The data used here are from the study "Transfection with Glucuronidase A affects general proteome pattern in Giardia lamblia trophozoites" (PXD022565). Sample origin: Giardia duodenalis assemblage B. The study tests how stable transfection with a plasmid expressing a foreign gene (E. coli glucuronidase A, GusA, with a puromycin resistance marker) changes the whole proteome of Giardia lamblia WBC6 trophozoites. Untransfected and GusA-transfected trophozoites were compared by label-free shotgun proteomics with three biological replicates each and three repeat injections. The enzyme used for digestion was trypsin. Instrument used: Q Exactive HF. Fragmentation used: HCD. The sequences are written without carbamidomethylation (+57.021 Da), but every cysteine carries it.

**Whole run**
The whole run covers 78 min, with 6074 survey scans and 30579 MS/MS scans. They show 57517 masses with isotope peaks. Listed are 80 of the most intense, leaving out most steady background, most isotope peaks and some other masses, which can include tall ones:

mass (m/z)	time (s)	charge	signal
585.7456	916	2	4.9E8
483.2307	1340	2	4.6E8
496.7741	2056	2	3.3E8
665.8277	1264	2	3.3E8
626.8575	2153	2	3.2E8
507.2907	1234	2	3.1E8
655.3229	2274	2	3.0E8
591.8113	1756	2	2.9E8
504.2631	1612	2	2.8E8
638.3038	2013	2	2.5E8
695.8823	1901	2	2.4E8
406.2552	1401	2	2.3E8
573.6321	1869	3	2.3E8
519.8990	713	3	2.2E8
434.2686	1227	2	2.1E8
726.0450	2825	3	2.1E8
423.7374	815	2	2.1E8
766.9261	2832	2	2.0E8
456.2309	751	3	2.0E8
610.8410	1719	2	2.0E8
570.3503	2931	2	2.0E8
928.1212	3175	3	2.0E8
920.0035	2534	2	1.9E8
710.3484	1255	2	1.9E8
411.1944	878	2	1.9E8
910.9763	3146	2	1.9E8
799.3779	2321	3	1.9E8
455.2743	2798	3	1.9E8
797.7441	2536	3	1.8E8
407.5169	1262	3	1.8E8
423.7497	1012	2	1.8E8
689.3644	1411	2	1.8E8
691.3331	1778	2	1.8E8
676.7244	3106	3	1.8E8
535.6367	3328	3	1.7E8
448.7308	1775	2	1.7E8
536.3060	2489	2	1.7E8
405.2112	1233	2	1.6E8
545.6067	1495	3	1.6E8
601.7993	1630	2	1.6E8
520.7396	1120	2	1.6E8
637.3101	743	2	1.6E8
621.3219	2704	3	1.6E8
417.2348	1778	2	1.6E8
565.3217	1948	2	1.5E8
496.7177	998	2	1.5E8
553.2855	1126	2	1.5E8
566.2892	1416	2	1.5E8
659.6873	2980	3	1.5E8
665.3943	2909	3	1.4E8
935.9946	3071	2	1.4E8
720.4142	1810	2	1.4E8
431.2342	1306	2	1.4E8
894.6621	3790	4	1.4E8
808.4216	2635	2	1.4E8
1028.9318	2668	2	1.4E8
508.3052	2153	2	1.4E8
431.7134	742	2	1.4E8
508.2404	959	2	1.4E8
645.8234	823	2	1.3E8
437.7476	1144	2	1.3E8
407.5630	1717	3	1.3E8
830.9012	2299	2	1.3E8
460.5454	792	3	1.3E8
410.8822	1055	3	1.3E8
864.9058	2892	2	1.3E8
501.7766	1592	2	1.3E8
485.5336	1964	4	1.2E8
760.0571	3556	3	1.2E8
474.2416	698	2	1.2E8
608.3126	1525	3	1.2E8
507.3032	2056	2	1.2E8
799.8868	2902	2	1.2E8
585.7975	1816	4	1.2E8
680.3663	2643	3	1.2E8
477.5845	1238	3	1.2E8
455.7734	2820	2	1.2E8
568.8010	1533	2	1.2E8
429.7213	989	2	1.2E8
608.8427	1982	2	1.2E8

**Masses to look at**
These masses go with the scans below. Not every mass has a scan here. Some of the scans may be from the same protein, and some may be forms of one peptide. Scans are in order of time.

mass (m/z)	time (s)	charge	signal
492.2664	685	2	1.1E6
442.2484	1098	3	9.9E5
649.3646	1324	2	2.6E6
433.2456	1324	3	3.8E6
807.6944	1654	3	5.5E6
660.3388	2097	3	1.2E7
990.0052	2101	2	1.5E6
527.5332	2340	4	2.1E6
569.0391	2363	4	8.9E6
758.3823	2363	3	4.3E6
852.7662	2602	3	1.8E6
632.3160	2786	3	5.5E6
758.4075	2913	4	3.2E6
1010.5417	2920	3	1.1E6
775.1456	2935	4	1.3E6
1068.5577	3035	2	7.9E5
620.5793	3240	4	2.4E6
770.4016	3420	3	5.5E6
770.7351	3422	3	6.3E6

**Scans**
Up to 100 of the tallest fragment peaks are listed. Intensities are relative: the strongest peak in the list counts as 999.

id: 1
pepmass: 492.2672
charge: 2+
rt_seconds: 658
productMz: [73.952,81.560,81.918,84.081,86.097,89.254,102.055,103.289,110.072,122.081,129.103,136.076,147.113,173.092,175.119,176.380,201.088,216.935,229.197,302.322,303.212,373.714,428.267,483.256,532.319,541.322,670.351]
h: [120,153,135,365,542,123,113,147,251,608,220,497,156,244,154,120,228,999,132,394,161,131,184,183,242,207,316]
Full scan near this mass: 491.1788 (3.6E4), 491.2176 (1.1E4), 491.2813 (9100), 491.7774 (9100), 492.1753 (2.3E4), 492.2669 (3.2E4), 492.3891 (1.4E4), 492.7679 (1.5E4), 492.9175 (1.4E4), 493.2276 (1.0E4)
Annotated peaks:
84.081 → imm. K-NH3
86.097 → imm. L/I
102.055 → a1
110.072 → imm. H
129.103 → y1-H2O
147.113 → y1
173.092 → a2
201.088 → b2
303.212 → y2
483.256 → p-H2O++
541.322 → y4
670.351 → y5
Peptide candidates:
* EAIETHRK | 99%

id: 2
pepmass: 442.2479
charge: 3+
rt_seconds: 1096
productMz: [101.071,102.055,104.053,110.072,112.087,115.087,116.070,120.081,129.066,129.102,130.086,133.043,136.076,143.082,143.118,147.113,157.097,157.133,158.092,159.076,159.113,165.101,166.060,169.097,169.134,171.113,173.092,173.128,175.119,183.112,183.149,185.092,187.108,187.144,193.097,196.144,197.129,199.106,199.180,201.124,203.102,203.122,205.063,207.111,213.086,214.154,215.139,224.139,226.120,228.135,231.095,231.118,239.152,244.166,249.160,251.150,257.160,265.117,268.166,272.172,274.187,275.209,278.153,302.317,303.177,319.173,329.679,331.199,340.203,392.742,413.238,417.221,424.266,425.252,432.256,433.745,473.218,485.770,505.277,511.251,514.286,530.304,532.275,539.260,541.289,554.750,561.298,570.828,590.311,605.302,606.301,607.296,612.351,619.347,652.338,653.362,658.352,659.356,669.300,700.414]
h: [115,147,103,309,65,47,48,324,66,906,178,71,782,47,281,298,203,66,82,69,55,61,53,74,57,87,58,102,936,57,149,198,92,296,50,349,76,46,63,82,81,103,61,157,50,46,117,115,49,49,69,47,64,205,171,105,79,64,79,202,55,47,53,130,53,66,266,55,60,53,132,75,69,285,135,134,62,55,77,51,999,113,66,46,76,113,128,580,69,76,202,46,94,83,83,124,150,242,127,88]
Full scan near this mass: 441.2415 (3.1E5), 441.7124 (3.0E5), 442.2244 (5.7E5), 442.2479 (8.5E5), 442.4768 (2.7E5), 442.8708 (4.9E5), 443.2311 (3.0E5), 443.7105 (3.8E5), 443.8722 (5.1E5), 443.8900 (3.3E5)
Annotated peaks:
112.087 → imm. R-NH3
157.097 → a2
158.092 → y1-NH3
175.119 → y1
185.092 → b2
257.160 → y2-NH3
268.166 → int. PIG
274.187 → y2
413.238 → y12+++
433.745 → y8-NH3++
485.770 → y9++
505.277 → y10-H2O++
514.286 → y10++
570.828 → y11++
619.347 → y12++
Peptide candidates:
* SPIGSPSRPTAVR | 99%

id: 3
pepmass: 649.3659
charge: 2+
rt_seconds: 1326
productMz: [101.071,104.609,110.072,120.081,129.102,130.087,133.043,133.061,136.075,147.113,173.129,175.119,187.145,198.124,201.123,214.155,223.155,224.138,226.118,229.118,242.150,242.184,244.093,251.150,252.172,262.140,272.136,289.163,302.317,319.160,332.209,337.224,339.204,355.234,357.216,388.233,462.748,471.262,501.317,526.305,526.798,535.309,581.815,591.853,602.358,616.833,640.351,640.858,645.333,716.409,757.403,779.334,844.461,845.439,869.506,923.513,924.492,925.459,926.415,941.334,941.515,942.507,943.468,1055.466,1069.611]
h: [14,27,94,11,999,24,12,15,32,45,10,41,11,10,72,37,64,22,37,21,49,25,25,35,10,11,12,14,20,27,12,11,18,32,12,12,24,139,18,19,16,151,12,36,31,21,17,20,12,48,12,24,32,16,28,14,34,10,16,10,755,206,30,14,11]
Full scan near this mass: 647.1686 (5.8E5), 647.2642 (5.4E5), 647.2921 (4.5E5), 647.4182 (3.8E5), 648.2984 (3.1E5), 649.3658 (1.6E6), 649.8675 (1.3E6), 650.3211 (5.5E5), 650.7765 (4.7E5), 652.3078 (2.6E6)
Annotated peaks:
101.071 → imm. Q
175.119 → y1
198.124 → int. PQ-CO
201.123 → a2
226.118 → int. PQ
229.118 → b2
242.184 → int. LK
272.136 → y2-NH3
289.163 → y2
339.204 → b3-H2O
357.216 → b3
388.233 → y3
462.748 → y8-NH3++
471.262 → y8++
501.317 → y4
526.305 → y9-H2O++
526.798 → y9-NH3++
535.309 → y9++
591.853 → y10++
602.358 → y5
640.351 → p-H2O++
640.858 → p-NH3++
716.409 → y6
844.461 → y7
923.513 → y8-H2O
924.492 → y8-NH3
941.515 → y8
1069.611 → y9
Peptide candidates:
* DLKPQNTLVNR | 99%
Protein: Kinase/ CMGC GSK/ Serine/threonine protein kinase (QR46_2463, A0A132NU05)

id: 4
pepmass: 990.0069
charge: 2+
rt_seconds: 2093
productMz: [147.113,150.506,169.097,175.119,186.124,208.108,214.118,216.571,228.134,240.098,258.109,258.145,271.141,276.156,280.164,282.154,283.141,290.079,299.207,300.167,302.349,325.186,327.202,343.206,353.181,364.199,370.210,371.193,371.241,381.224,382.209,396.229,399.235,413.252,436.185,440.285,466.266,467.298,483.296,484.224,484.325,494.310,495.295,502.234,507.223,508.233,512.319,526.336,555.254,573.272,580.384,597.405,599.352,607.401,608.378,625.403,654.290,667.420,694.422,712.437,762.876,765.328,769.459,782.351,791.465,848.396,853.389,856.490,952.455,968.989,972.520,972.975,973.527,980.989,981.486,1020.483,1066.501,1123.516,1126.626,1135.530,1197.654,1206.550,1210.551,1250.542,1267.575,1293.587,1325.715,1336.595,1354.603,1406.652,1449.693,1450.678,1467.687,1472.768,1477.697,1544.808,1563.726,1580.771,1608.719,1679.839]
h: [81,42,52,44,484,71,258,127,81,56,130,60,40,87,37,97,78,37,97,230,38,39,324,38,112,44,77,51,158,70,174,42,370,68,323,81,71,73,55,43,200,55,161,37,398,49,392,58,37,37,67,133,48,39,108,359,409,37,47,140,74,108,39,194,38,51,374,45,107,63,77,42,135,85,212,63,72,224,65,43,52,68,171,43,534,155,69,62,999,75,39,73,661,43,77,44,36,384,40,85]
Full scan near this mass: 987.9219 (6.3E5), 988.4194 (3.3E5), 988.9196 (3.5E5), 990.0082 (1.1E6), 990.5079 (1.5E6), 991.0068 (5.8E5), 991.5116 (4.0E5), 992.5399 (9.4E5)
Annotated peaks:
147.113 → y1
169.097 → b2-NH3
186.124 → b2
214.118 → int. NV
258.145 → y2-H2O
271.141 → int. GNV
276.156 → y2
282.154 → b3-H2O
283.141 → b3-NH3
290.079 → int. CE
300.167 → b3
327.202 → int. NVL
371.241 → a4
381.224 → b4-H2O
382.209 → b4-NH3
399.235 → b4
436.185 → y3
440.285 → int. NVLL
484.325 → a5
494.310 → b5-H2O
495.295 → b5-NH3
507.223 → y4
512.319 → b5
597.405 → a6
608.378 → b6-NH3
625.403 → b6
654.290 → y5
694.422 → b7-H2O
712.437 → b7
765.328 → y6-NH3
769.459 → b8
782.351 → y6
853.389 → y7
856.490 → b9
952.455 → y8
980.989 → p-H2O++
981.486 → p-NH3++
1066.501 → y9
1123.516 → y10
1126.626 → b12
1197.654 → b13
1210.551 → y11
1250.542 → y12-NH3
1267.575 → y12
1325.715 → b14
1336.595 → y13-H2O
1354.603 → y13
1467.687 → y14
1580.771 → y15
1679.839 → y16
Peptide candidates:
* GKNVLLSGSGNVAQFACEK | 99%

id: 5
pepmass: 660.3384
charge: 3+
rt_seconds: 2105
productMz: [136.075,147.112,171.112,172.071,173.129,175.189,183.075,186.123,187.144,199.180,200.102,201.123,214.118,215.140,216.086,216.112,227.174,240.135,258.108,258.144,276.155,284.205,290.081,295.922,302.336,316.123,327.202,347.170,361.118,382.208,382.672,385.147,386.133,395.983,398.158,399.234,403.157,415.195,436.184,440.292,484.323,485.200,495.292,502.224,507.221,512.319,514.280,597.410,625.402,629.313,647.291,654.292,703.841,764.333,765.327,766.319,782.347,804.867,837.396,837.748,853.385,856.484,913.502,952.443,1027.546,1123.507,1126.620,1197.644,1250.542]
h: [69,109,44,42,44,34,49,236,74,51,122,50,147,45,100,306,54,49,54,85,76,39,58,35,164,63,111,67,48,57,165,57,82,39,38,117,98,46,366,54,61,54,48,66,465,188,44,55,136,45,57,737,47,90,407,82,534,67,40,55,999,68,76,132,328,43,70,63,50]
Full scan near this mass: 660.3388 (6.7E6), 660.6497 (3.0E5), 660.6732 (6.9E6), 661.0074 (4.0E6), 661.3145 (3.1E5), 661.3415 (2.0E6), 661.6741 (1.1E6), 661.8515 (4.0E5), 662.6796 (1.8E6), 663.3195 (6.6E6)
Same neutral mass as scan 4, in a different charge state and at about the same time. Shared peaks include that scan's y2, y3, y4, y5, y6, y7, y8 and y10.
Annotated peaks:
147.112 → y1
171.112 → int. VA
172.071 → int. GN
173.129 → int. LS-CO
186.123 → b2
199.180 → int. LL-CO
200.102 → int. AQ
201.123 → int. LS
214.118 → int. NV
227.174 → int. LL
258.144 → y2-H2O
276.155 → y2
290.081 → int. CE
316.123 → int. GSGN
327.202 → int. NVL
347.170 → int. AQF
361.118 → int. ACE
382.208 → b4-NH3
382.672 → y6-H2O++
399.234 → b4
436.184 → y3
484.323 → a5
495.292 → b5-NH3
507.221 → y4
512.319 → b5
514.280 → b11++
597.410 → a6
625.402 → b6
654.292 → y5
764.333 → y6-H2O
765.327 → y6-NH3
782.347 → y6
853.385 → y7
856.484 → b9
913.502 → b10
952.443 → y8
1027.546 → b11
1123.507 → y10
1126.620 → b12
1197.644 → b13
1250.542 → y12-NH3
Peptide candidates:
* GKNVLLSGSGNVAQFACEK | 99%

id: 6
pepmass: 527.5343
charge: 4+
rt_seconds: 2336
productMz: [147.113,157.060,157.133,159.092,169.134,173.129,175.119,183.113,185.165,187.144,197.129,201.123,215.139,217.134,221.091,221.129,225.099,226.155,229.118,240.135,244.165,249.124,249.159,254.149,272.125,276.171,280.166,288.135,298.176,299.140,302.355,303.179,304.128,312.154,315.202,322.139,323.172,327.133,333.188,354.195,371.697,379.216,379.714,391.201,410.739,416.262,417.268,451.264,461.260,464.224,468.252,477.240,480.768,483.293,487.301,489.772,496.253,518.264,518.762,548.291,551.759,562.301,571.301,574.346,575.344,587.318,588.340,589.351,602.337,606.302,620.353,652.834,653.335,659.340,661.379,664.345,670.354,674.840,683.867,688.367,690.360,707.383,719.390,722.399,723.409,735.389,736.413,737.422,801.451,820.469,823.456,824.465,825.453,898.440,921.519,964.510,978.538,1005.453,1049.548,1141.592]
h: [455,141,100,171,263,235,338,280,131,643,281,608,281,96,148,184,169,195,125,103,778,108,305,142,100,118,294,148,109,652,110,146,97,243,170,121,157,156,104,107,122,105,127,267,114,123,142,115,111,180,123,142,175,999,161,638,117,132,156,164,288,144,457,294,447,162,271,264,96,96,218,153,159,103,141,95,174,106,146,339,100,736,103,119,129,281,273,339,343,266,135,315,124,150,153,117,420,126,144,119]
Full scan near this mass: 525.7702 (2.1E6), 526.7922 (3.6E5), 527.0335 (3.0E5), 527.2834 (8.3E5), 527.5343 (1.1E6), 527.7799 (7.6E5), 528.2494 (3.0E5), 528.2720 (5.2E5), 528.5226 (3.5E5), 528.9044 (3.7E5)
Annotated peaks:
147.113 → y1
226.155 → y2-H2O
240.135 → int. PAA
244.165 → y2
276.171 → b2
298.176 → y3-NH3
304.128 → int. YGT-H2O
312.154 → int. DPV
315.202 → y3
322.139 → int. YGT
354.195 → y7++
391.201 → b3
410.739 → y8++
461.260 → y9++
480.768 → y10-H2O++
483.293 → y5
489.772 → y10++
562.301 → y11-H2O++
571.301 → y11++
587.318 → b5
620.353 → y6
652.834 → y12++
653.335 → y12++ 13C
670.354 → b6-H2O
688.367 → b6
690.360 → y7-NH3
707.383 → y7
801.451 → b7
820.469 → y8
921.519 → y9
964.510 → b8
978.538 → y10
1141.592 → y11
Peptide candidates:
* FKDPVTLYYGTISHPAAPK as its M+2 isotope | 99%

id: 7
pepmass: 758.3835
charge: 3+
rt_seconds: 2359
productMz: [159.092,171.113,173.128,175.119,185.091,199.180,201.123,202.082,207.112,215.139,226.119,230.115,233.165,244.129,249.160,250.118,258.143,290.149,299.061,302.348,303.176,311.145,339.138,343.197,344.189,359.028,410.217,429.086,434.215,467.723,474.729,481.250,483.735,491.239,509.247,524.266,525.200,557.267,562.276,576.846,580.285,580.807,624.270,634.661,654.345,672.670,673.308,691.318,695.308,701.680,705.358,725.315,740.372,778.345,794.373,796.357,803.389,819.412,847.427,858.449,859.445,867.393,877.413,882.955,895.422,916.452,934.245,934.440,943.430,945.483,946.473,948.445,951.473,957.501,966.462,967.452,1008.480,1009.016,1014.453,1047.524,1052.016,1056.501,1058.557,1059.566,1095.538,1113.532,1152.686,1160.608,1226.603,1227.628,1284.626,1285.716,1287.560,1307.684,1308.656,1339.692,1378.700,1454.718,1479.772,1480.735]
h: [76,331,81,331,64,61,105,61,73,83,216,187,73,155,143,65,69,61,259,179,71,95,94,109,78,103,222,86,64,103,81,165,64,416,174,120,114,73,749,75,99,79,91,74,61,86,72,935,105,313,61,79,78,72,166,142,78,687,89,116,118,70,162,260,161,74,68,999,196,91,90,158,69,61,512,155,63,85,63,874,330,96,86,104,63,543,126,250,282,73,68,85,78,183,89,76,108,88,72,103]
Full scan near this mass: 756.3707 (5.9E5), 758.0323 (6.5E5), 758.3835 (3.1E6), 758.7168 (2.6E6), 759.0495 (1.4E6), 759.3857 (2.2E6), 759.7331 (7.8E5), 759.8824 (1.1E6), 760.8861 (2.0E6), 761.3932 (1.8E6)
Annotated peaks:
171.113 → b2
173.128 → int. VT-CO
175.119 → y1
201.123 → int. VT
202.082 → int. SGG
244.129 → int. DK
258.143 → b3
303.176 → y2
339.138 → int. SGGH
410.217 → y7++
434.215 → y3
467.723 → y8++
474.729 → b11-H2O++
481.250 → a6
483.735 → b11++
491.239 → y4
509.247 → b6
524.266 → y9++
557.267 → b12++
562.276 → y5
580.285 → b7
580.807 → y10++
654.345 → y11++
672.670 → y19+++
673.308 → y6-H2O
691.318 → y6
695.308 → b8
701.680 → y20+++
740.372 → y13++
794.373 → b9
819.412 → y7
847.427 → y15++
877.413 → b10-H2O
882.955 → y16++
895.422 → b10
934.440 → y8
948.445 → b11-H2O
951.473 → y17++
966.462 → b11
1047.524 → y9
1052.016 → y20++
1095.538 → b12-H2O
1113.532 → b12
1160.608 → y10
1226.603 → b13
1307.684 → y11
1339.692 → b14
1378.700 → y12
1454.718 → b15
1479.772 → y13
Peptide candidates:
* AVSGGHADVTAFLLDKEAGMQR | 99%

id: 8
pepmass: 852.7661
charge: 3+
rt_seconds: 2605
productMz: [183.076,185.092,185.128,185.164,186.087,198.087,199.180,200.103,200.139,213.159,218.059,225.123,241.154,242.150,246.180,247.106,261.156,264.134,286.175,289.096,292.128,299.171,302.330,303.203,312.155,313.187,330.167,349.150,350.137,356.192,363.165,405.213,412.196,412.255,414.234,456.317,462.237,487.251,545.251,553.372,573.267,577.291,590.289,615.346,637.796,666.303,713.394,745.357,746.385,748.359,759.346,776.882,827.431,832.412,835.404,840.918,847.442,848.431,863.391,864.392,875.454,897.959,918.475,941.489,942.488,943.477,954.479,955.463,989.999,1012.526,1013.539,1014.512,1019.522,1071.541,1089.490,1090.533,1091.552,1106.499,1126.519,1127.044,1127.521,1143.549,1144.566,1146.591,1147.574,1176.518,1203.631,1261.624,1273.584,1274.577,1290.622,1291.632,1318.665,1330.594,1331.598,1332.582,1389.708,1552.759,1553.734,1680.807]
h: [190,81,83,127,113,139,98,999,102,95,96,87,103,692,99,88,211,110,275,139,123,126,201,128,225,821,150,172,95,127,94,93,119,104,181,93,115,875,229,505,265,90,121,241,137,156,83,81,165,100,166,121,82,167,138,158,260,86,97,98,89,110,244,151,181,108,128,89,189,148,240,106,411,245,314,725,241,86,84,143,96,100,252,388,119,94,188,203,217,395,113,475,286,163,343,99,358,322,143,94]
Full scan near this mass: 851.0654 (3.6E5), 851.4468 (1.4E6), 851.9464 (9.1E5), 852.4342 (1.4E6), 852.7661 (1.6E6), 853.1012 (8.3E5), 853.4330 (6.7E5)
Annotated peaks:
261.156 → y2
286.175 → b3
299.171 → y5-H2O++
313.187 → int. ALQ
349.150 → int. YAN
350.137 → int. YAD
356.192 → int. NLQ
363.165 → int. QYA
405.213 → int. LQY
414.234 → b4
462.237 → int. YANL
487.251 → y4
577.291 → b5
615.346 → y5
745.357 → b7-NH3
746.385 → y6
776.882 → y14++
832.412 → y15-NH3++
840.918 → y15++
847.442 → y7
875.454 → b8
918.475 → y8
954.479 → y17++
989.999 → y18++
1019.522 → y9
1071.541 → y19++
1127.044 → y20-NH3++
1203.631 → y11
1318.665 → y12
1389.708 → y13
1552.759 → y14
1680.807 → y15
Peptide candidates:
* TALQYANLQYADIATATMKPENK as its M+1 isotope | 99%

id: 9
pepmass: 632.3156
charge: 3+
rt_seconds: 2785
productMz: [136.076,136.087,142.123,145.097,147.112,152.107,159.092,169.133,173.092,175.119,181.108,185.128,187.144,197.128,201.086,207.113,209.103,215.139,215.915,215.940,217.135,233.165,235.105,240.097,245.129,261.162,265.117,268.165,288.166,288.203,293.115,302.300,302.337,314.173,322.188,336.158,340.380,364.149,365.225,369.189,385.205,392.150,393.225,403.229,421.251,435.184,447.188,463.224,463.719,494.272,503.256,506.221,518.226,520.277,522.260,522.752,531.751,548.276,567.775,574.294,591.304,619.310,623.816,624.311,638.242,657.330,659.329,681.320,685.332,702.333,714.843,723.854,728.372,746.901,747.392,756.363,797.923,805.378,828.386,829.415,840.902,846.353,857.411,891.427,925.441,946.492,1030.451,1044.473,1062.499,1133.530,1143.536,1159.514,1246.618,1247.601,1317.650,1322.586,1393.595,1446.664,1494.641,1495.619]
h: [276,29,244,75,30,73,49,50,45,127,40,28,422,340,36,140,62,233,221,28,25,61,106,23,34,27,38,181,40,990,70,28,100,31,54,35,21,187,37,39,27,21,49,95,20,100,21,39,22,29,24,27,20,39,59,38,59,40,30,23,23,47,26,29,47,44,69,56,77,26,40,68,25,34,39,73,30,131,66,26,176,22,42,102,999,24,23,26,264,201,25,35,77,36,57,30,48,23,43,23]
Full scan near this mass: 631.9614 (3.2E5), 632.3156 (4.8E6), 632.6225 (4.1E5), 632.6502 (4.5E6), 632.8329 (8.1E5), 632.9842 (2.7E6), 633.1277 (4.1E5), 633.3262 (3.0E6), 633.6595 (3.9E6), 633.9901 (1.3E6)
Annotated peaks:
136.076 → imm. Y
145.097 → int. TA-CO
173.092 → int. TA
175.119 → y1
181.108 → int. AH-CO
185.128 → int. AL
187.144 → a2
197.128 → b2-H2O
201.086 → int. EA
207.113 → int. AY-CO
209.103 → int. AH
215.139 → b2
217.135 → int. PF-CO
235.105 → int. AY
245.129 → int. PF
265.117 → int. YE-CO
268.165 → b3-H2O
288.203 → y2
293.115 → int. YE
314.173 → int. EAL
322.188 → int. LAH
336.158 → int. TAY
364.149 → int. AYE
385.205 → int. EALA
393.225 → int. ALAH
403.229 → y3
435.184 → int. AYEA
463.224 → y7++
522.752 → y8-H2O++
531.751 → y8++
623.816 → y10++
638.242 → int. PFYDD
659.329 → y11++
681.320 → y5
714.843 → y12-H2O++
723.854 → y12++
805.378 → y13++
828.386 → y6
840.902 → y14++
891.427 → y15++
925.441 → y7
1062.499 → y8
1133.530 → y9
1246.618 → y10
1317.650 → y11
Peptide candidates:
* ITAYEALAHPFYDDLR | 99%
Protein: Kinase/ CMGC GSK/ Serine/threonine protein kinase (QR46_2463, A0A132NU05)

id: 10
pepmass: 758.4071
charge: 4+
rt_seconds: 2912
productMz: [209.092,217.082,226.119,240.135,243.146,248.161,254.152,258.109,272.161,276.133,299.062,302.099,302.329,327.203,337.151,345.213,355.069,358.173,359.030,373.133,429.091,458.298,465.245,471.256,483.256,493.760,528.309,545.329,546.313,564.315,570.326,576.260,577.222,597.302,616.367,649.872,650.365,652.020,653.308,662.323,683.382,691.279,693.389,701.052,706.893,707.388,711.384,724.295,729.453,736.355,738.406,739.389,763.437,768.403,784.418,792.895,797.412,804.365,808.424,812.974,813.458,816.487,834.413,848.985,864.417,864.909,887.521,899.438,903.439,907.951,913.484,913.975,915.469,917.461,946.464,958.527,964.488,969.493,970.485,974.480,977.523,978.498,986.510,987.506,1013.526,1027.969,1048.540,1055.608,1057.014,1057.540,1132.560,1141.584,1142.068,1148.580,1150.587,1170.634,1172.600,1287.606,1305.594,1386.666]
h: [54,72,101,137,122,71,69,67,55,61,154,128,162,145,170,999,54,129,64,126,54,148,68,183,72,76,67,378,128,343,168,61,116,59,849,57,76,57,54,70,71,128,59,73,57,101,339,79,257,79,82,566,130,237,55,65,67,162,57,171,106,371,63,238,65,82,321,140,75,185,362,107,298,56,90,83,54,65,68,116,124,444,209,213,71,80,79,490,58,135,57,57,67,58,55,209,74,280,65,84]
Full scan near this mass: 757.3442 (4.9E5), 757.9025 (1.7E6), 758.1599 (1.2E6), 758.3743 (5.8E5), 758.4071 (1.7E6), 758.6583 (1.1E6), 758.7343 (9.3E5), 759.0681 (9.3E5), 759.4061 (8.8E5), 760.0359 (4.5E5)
Annotated peaks:
209.092 → b2-H2O
226.119 → int. PQ
240.135 → int. PAA
243.146 → int. NK
248.161 → y2
254.152 → int. ASL-H2O
258.109 → int. AAD
272.161 → int. ASL
276.133 → int. GFA
302.099 → int. ADD
327.203 → y3-H2O
337.151 → b3-H2O
345.213 → y3
358.173 → int. NKD
373.133 → int. AADD
458.298 → y4
465.245 → b4-H2O
471.256 → int. LNKD
483.256 → b4
493.760 → b9-H2O++
528.309 → y11++
545.329 → y5
564.315 → b5-H2O
616.367 → y6
649.872 → y13++
652.020 → y19+++
653.308 → b12++
706.893 → y14++
711.384 → b6-H2O
729.453 → y7
763.437 → y15++
768.403 → b7-H2O
812.974 → y16++
816.487 → y8
887.521 → y9
915.469 → b8-H2O
977.523 → y19++
978.498 → b18-H2O++
986.510 → b9-H2O
987.506 → b18++
1055.608 → y11
1057.540 → b10-H2O
1141.584 → b22-H2O++
1142.068 → b22-NH3++
1150.587 → b22++
1170.634 → y12
1287.606 → b12-H2O
1305.594 → b12
1386.666 → b13-H2O
Peptide candidates:
* EPQKVFGFAADDVVLNKDPAASLASLPTK as its M+2 isotope | 99%

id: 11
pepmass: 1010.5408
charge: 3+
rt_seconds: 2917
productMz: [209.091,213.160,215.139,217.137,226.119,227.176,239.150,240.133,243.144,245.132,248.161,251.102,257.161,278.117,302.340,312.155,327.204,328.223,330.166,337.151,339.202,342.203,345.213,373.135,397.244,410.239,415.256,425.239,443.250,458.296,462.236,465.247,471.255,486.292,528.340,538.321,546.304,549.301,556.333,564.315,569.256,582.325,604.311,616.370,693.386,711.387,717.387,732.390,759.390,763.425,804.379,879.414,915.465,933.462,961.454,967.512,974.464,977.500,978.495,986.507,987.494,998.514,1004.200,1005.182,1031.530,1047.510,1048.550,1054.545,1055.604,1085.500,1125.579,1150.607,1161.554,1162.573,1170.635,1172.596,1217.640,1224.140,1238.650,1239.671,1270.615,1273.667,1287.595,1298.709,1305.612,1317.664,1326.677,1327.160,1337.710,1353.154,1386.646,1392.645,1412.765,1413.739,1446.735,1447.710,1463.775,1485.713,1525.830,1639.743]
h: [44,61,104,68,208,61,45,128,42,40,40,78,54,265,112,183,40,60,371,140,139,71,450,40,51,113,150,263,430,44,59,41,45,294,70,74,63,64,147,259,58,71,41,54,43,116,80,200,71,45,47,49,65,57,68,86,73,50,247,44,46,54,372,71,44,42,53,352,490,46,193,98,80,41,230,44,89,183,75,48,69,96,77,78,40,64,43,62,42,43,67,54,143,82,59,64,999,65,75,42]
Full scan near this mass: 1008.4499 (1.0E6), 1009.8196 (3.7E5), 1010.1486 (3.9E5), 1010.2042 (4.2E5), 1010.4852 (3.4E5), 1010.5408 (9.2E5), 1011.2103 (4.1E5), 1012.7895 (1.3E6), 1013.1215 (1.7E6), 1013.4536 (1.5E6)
Annotated peaks:
209.091 → b2-H2O
240.133 → int. PAA
248.161 → y2
327.204 → y3-H2O
337.151 → b3-H2O
345.213 → y3
373.135 → int. AADD
458.296 → y4
465.247 → b4-H2O
471.255 → int. LNKD
564.315 → b5-H2O
582.325 → b5
616.370 → y6
711.387 → b6-H2O
763.425 → y15++
915.465 → b8-H2O
978.495 → b18-H2O++
986.507 → b9-H2O
987.494 → b18++
1004.200 → p-H2O+++
1048.550 → y21++
1055.604 → y11
1150.607 → y23++
1170.635 → y12
1172.596 → b11-H2O
1224.140 → y24++
1273.667 → y25++
1287.595 → b12-H2O
1298.709 → y13
1305.612 → b12
1337.710 → y26++
1386.646 → b13-H2O
1412.765 → y14
1485.713 → b14-H2O
1525.830 → y15
Peptide candidates:
* EPQKVFGFAADDVVLNKDPAASLASLPTK as its M+1 isotope | 99%

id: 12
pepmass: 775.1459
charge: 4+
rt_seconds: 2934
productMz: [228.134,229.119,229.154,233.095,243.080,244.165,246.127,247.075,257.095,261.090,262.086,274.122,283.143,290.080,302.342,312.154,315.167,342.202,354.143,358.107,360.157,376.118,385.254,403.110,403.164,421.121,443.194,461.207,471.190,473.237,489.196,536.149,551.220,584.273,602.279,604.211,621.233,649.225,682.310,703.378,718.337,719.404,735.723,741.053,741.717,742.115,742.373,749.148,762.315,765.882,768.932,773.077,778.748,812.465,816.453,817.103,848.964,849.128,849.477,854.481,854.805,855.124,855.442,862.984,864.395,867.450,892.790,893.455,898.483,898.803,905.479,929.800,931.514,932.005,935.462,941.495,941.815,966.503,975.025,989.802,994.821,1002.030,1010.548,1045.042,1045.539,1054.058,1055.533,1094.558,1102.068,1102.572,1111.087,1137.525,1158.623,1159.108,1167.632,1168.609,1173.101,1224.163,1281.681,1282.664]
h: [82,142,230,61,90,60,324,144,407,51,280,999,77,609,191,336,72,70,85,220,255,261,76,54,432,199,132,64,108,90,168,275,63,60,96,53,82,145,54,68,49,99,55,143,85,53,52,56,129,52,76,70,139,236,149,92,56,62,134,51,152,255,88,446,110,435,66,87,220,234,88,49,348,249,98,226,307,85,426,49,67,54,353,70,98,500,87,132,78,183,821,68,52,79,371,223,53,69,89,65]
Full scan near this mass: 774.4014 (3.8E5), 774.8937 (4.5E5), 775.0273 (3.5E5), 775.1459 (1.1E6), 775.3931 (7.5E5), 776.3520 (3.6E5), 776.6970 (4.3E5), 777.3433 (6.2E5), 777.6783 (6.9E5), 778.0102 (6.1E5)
Annotated peaks: -
Peptide candidates: unknown

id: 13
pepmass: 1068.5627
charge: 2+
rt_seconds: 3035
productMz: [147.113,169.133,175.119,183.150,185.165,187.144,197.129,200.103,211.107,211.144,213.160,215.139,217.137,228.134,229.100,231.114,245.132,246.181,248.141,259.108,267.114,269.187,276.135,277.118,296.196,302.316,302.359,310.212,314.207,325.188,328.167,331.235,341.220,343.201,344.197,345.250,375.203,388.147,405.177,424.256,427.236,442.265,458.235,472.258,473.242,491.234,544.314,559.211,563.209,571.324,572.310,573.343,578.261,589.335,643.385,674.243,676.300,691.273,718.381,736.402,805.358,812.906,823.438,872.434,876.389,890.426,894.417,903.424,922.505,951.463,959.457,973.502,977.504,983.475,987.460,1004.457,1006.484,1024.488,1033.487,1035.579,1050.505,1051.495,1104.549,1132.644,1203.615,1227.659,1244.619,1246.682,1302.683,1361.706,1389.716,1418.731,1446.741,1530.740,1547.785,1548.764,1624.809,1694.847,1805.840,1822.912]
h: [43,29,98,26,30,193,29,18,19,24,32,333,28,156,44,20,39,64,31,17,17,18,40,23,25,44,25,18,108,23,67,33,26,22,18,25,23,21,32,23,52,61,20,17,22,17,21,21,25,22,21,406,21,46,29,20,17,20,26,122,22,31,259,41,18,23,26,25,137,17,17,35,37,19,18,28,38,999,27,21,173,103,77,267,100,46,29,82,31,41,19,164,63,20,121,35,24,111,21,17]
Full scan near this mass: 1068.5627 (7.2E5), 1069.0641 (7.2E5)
Annotated peaks:
147.113 → y1
183.150 → int. PI-CO
185.165 → int. LV-CO
187.144 → a2
197.129 → b2-H2O
211.144 → int. PI
213.160 → int. LV
215.139 → b2
228.134 → int. VQ
229.100 → int. PM
231.114 → int. MV
246.181 → y2
248.141 → int. QF-CO
259.108 → int. FE-H2O
276.135 → int. QF
277.118 → int. FE
296.196 → b3-H2O
310.212 → int. PIV
314.207 → b3
325.188 → int. NPI
328.167 → int. PMV
341.220 → int. LVQ
345.250 → y3
375.203 → int. VQF
405.177 → int. QFE
424.256 → b4-H2O
427.236 → int. PMVV
442.265 → b4
491.234 → int. YPMV
571.324 → b5-H2O
572.310 → b5-NH3
573.343 → y5
589.335 → b5
718.381 → b6
736.402 → y6
823.438 → y7
890.426 → b8
922.505 → y8
1004.457 → b9
1035.579 → y9
1132.644 → y10
1246.682 → y11
1361.706 → y12
1418.731 → y13
1530.740 → y14-NH3
1547.785 → y14
1694.847 → y15
1822.912 → y16
Peptide candidates:
* TLVQFEGDNPIVSYPMVVK | 90%

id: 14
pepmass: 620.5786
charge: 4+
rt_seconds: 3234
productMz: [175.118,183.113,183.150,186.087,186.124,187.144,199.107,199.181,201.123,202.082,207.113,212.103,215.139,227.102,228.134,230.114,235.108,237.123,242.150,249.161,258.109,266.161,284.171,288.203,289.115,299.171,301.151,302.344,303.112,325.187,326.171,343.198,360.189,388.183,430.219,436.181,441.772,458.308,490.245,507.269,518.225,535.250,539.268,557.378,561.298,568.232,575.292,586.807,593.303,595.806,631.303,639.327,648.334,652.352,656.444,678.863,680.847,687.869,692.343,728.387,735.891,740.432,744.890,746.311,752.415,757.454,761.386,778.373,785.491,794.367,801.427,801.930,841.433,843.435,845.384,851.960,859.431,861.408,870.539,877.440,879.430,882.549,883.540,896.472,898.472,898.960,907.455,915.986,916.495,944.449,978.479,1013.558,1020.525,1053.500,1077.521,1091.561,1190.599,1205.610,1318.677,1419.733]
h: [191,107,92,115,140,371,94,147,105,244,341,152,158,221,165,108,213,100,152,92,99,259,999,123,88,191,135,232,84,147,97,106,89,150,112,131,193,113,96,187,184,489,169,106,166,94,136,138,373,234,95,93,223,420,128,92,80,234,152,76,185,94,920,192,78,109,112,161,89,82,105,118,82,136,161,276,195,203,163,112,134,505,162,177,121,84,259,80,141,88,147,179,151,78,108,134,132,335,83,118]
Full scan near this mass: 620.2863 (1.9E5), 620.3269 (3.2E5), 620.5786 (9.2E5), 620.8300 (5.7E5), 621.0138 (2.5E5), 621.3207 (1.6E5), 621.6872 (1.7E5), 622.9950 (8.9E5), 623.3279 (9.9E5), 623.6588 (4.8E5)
Annotated peaks:
186.087 → int. NA
187.144 → int. TL-CO
202.082 → int. SN
207.113 → a2
212.103 → int. QT-H2O
215.139 → int. TL
228.134 → int. LN
230.114 → int. QT
235.108 → b2
242.150 → int. LQ
266.161 → y2-H2O
284.171 → y2
289.115 → int. SSN
299.171 → int. LNA
301.151 → int. SNV
325.187 → int. LQT-H2O
343.198 → int. LQT
388.183 → int. SSNV
436.181 → b4
518.225 → b5-NH3
535.250 → b5
539.268 → y9++
575.292 → y5-H2O
586.807 → y10-H2O++
593.303 → y5
595.806 → y10++
631.303 → b6-NH3
648.334 → b6
652.352 → y11++
678.863 → y12-H2O++
687.869 → y12++
735.891 → y13-H2O++
744.890 → y13++
761.386 → y7
801.427 → y14++
801.930 → y14++ 13C
843.435 → y15-NH3++
851.960 → y15++
859.431 → b8-H2O
877.440 → b8
915.986 → y16++
916.495 → y16++ 13C
1013.558 → y18-NH3++
1077.521 → y9
1190.599 → y10
Peptide candidates:
* FSSNVLQTLNALICRPAPPDHK as its M+1 isotope | 99%

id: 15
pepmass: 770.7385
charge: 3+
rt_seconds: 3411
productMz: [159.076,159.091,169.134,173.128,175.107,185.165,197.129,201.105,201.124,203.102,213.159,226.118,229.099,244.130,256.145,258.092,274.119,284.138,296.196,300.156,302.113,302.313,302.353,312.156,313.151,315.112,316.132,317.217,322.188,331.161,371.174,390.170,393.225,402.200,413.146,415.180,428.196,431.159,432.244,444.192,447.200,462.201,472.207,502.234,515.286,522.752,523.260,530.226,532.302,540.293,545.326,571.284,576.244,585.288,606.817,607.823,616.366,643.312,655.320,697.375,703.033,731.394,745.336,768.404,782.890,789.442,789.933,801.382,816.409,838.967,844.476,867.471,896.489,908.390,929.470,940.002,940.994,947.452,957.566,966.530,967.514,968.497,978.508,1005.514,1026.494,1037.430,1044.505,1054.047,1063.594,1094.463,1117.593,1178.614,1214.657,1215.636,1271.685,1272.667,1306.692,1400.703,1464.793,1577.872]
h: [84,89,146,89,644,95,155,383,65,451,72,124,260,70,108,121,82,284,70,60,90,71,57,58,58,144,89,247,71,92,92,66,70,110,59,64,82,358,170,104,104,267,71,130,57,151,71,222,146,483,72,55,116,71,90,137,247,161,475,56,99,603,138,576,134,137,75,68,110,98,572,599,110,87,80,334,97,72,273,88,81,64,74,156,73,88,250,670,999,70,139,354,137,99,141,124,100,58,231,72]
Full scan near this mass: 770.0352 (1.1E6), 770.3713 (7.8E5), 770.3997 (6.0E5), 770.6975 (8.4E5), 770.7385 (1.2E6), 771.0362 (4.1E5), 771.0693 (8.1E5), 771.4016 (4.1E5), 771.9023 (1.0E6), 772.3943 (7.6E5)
Annotated peaks:
159.076 → int. GT
169.134 → int. PV-CO
175.107 → a2
185.165 → int. VL-CO
197.129 → int. PV
201.105 → int. PM-CO
203.102 → b2
213.159 → int. VL
229.099 → int. PM
244.130 → int. KD
296.196 → int. PVV
300.156 → b3
312.156 → int. DPV
316.132 → int. PMS
393.225 → y3
402.200 → int. GTKD
431.159 → int. PMSD
523.260 → y4-NH3
530.226 → int. PMSDV
532.302 → y9++
540.293 → y4
643.312 → int. PMSDVL
655.320 → y5
703.033 → y19+++
768.404 → y6
789.442 → y14++
838.967 → y15++
867.471 → y7
896.489 → y16++
940.002 → y17++
966.530 → y8
1005.514 → y18++
1054.047 → y19++
1063.594 → y9
1178.614 → y10
1464.793 → y13
1577.872 → y14
Peptide candidates:
* TTPMSDVLGTKDPVVLDFFAR as its M+1 isotope | 99%
Protein: Kinase/ CMGC GSK/ Serine/threonine protein kinase (QR46_2463, A0A132NU05)

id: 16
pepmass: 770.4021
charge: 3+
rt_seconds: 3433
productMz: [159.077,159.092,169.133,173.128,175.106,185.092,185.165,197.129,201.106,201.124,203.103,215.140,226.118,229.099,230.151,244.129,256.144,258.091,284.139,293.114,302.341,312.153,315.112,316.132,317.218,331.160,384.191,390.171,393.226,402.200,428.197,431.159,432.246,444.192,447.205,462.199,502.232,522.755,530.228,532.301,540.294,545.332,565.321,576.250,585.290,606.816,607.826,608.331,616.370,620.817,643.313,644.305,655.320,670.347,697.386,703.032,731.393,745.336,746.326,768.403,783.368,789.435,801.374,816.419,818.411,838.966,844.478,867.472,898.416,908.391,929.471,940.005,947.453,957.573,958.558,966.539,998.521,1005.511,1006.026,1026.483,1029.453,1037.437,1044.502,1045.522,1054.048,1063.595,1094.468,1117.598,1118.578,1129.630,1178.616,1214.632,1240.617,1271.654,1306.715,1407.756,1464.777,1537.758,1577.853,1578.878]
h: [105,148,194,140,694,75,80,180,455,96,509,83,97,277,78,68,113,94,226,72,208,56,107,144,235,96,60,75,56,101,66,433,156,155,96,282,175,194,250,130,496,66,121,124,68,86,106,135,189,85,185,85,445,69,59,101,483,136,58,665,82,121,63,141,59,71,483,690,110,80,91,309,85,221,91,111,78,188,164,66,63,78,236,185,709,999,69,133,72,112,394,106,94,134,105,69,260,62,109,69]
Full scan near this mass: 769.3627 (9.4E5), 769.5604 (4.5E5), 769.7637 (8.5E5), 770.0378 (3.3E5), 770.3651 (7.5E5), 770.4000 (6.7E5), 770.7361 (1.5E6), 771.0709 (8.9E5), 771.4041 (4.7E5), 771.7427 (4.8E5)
Annotated peaks:
159.077 → int. GT
169.133 → int. PV-CO
175.106 → a2
185.092 → b2-H2O
197.129 → int. PV
201.106 → int. PM-CO
203.103 → b2
229.099 → int. PM
230.151 → int. TK
244.129 → int. KD
312.153 → int. DPV
316.132 → int. PMS
393.226 → y3
402.200 → int. GTKD
431.159 → int. PMSD
530.228 → int. PMSDV
532.301 → y9++
540.294 → y4
643.313 → int. PMSDVL
655.320 → y5
703.032 → y19+++
768.403 → y6
789.435 → y14++
838.966 → y15++
867.472 → y7
940.005 → y17++
966.539 → y8
1005.511 → y18++
1045.522 → y19-NH3++
1054.048 → y19++
1063.595 → y9
1178.616 → y10
1306.715 → y11
1407.756 → y12
1464.777 → y13
1577.853 → y14
Peptide candidates:
* TTPMSDVLGTKDPVVLDFFAR | 99%
Protein: Kinase/ CMGC GSK/ Serine/threonine protein kinase (QR46_2463, A0A132NU05)

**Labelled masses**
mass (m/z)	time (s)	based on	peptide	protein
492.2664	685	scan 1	EAIETHRK	-
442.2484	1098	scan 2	SPIGSPSRPTAVR	-
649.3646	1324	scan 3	DLKPQNTLVNR	Kinase/ CMGC GSK/ Serine/threonine protein kinase (A0A132NU05)
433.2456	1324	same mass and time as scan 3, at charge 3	DLKPQNTLVNR	Kinase/ CMGC GSK/ Serine/threonine protein kinase (A0A132NU05)
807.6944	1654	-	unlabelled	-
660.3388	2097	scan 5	GKNVLLSGSGNVAQFACEK	-
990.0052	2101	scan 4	GKNVLLSGSGNVAQFACEK	-
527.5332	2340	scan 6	FKDPVTLYYGTISHPAAPK as its M+2 isotope	-
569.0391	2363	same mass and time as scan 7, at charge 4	AVSGGHADVTAFLLDKEAGMQR	-
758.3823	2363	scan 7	AVSGGHADVTAFLLDKEAGMQR	-
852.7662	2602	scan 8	TALQYANLQYADIATATMKPENK as its M+1 isotope	-
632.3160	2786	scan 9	ITAYEALAHPFYDDLR	Kinase/ CMGC GSK/ Serine/threonine protein kinase (A0A132NU05)
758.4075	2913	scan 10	EPQKVFGFAADDVVLNKDPAASLASLPTK as its M+2 isotope	-
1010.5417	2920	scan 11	EPQKVFGFAADDVVLNKDPAASLASLPTK as its M+1 isotope	-
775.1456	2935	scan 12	unlabelled	-
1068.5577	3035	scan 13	TLVQFEGDNPIVSYPMVVK	-
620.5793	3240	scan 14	FSSNVLQTLNALICRPAPPDHK as its M+1 isotope	-
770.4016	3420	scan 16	TTPMSDVLGTKDPVVLDFFAR	Kinase/ CMGC GSK/ Serine/threonine protein kinase (A0A132NU05)
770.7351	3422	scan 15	TTPMSDVLGTKDPVVLDFFAR as its M+1 isotope	Kinase/ CMGC GSK/ Serine/threonine protein kinase (A0A132NU05)

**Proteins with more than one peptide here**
- Scans 3, 9, 15 and 16: 3 peptides of Kinase/ CMGC GSK/ Serine/threonine protein kinase (QR46_2463, A0A132NU05). These scans cover residues 154-164, 271-291 and 301-316 of its 350 residues.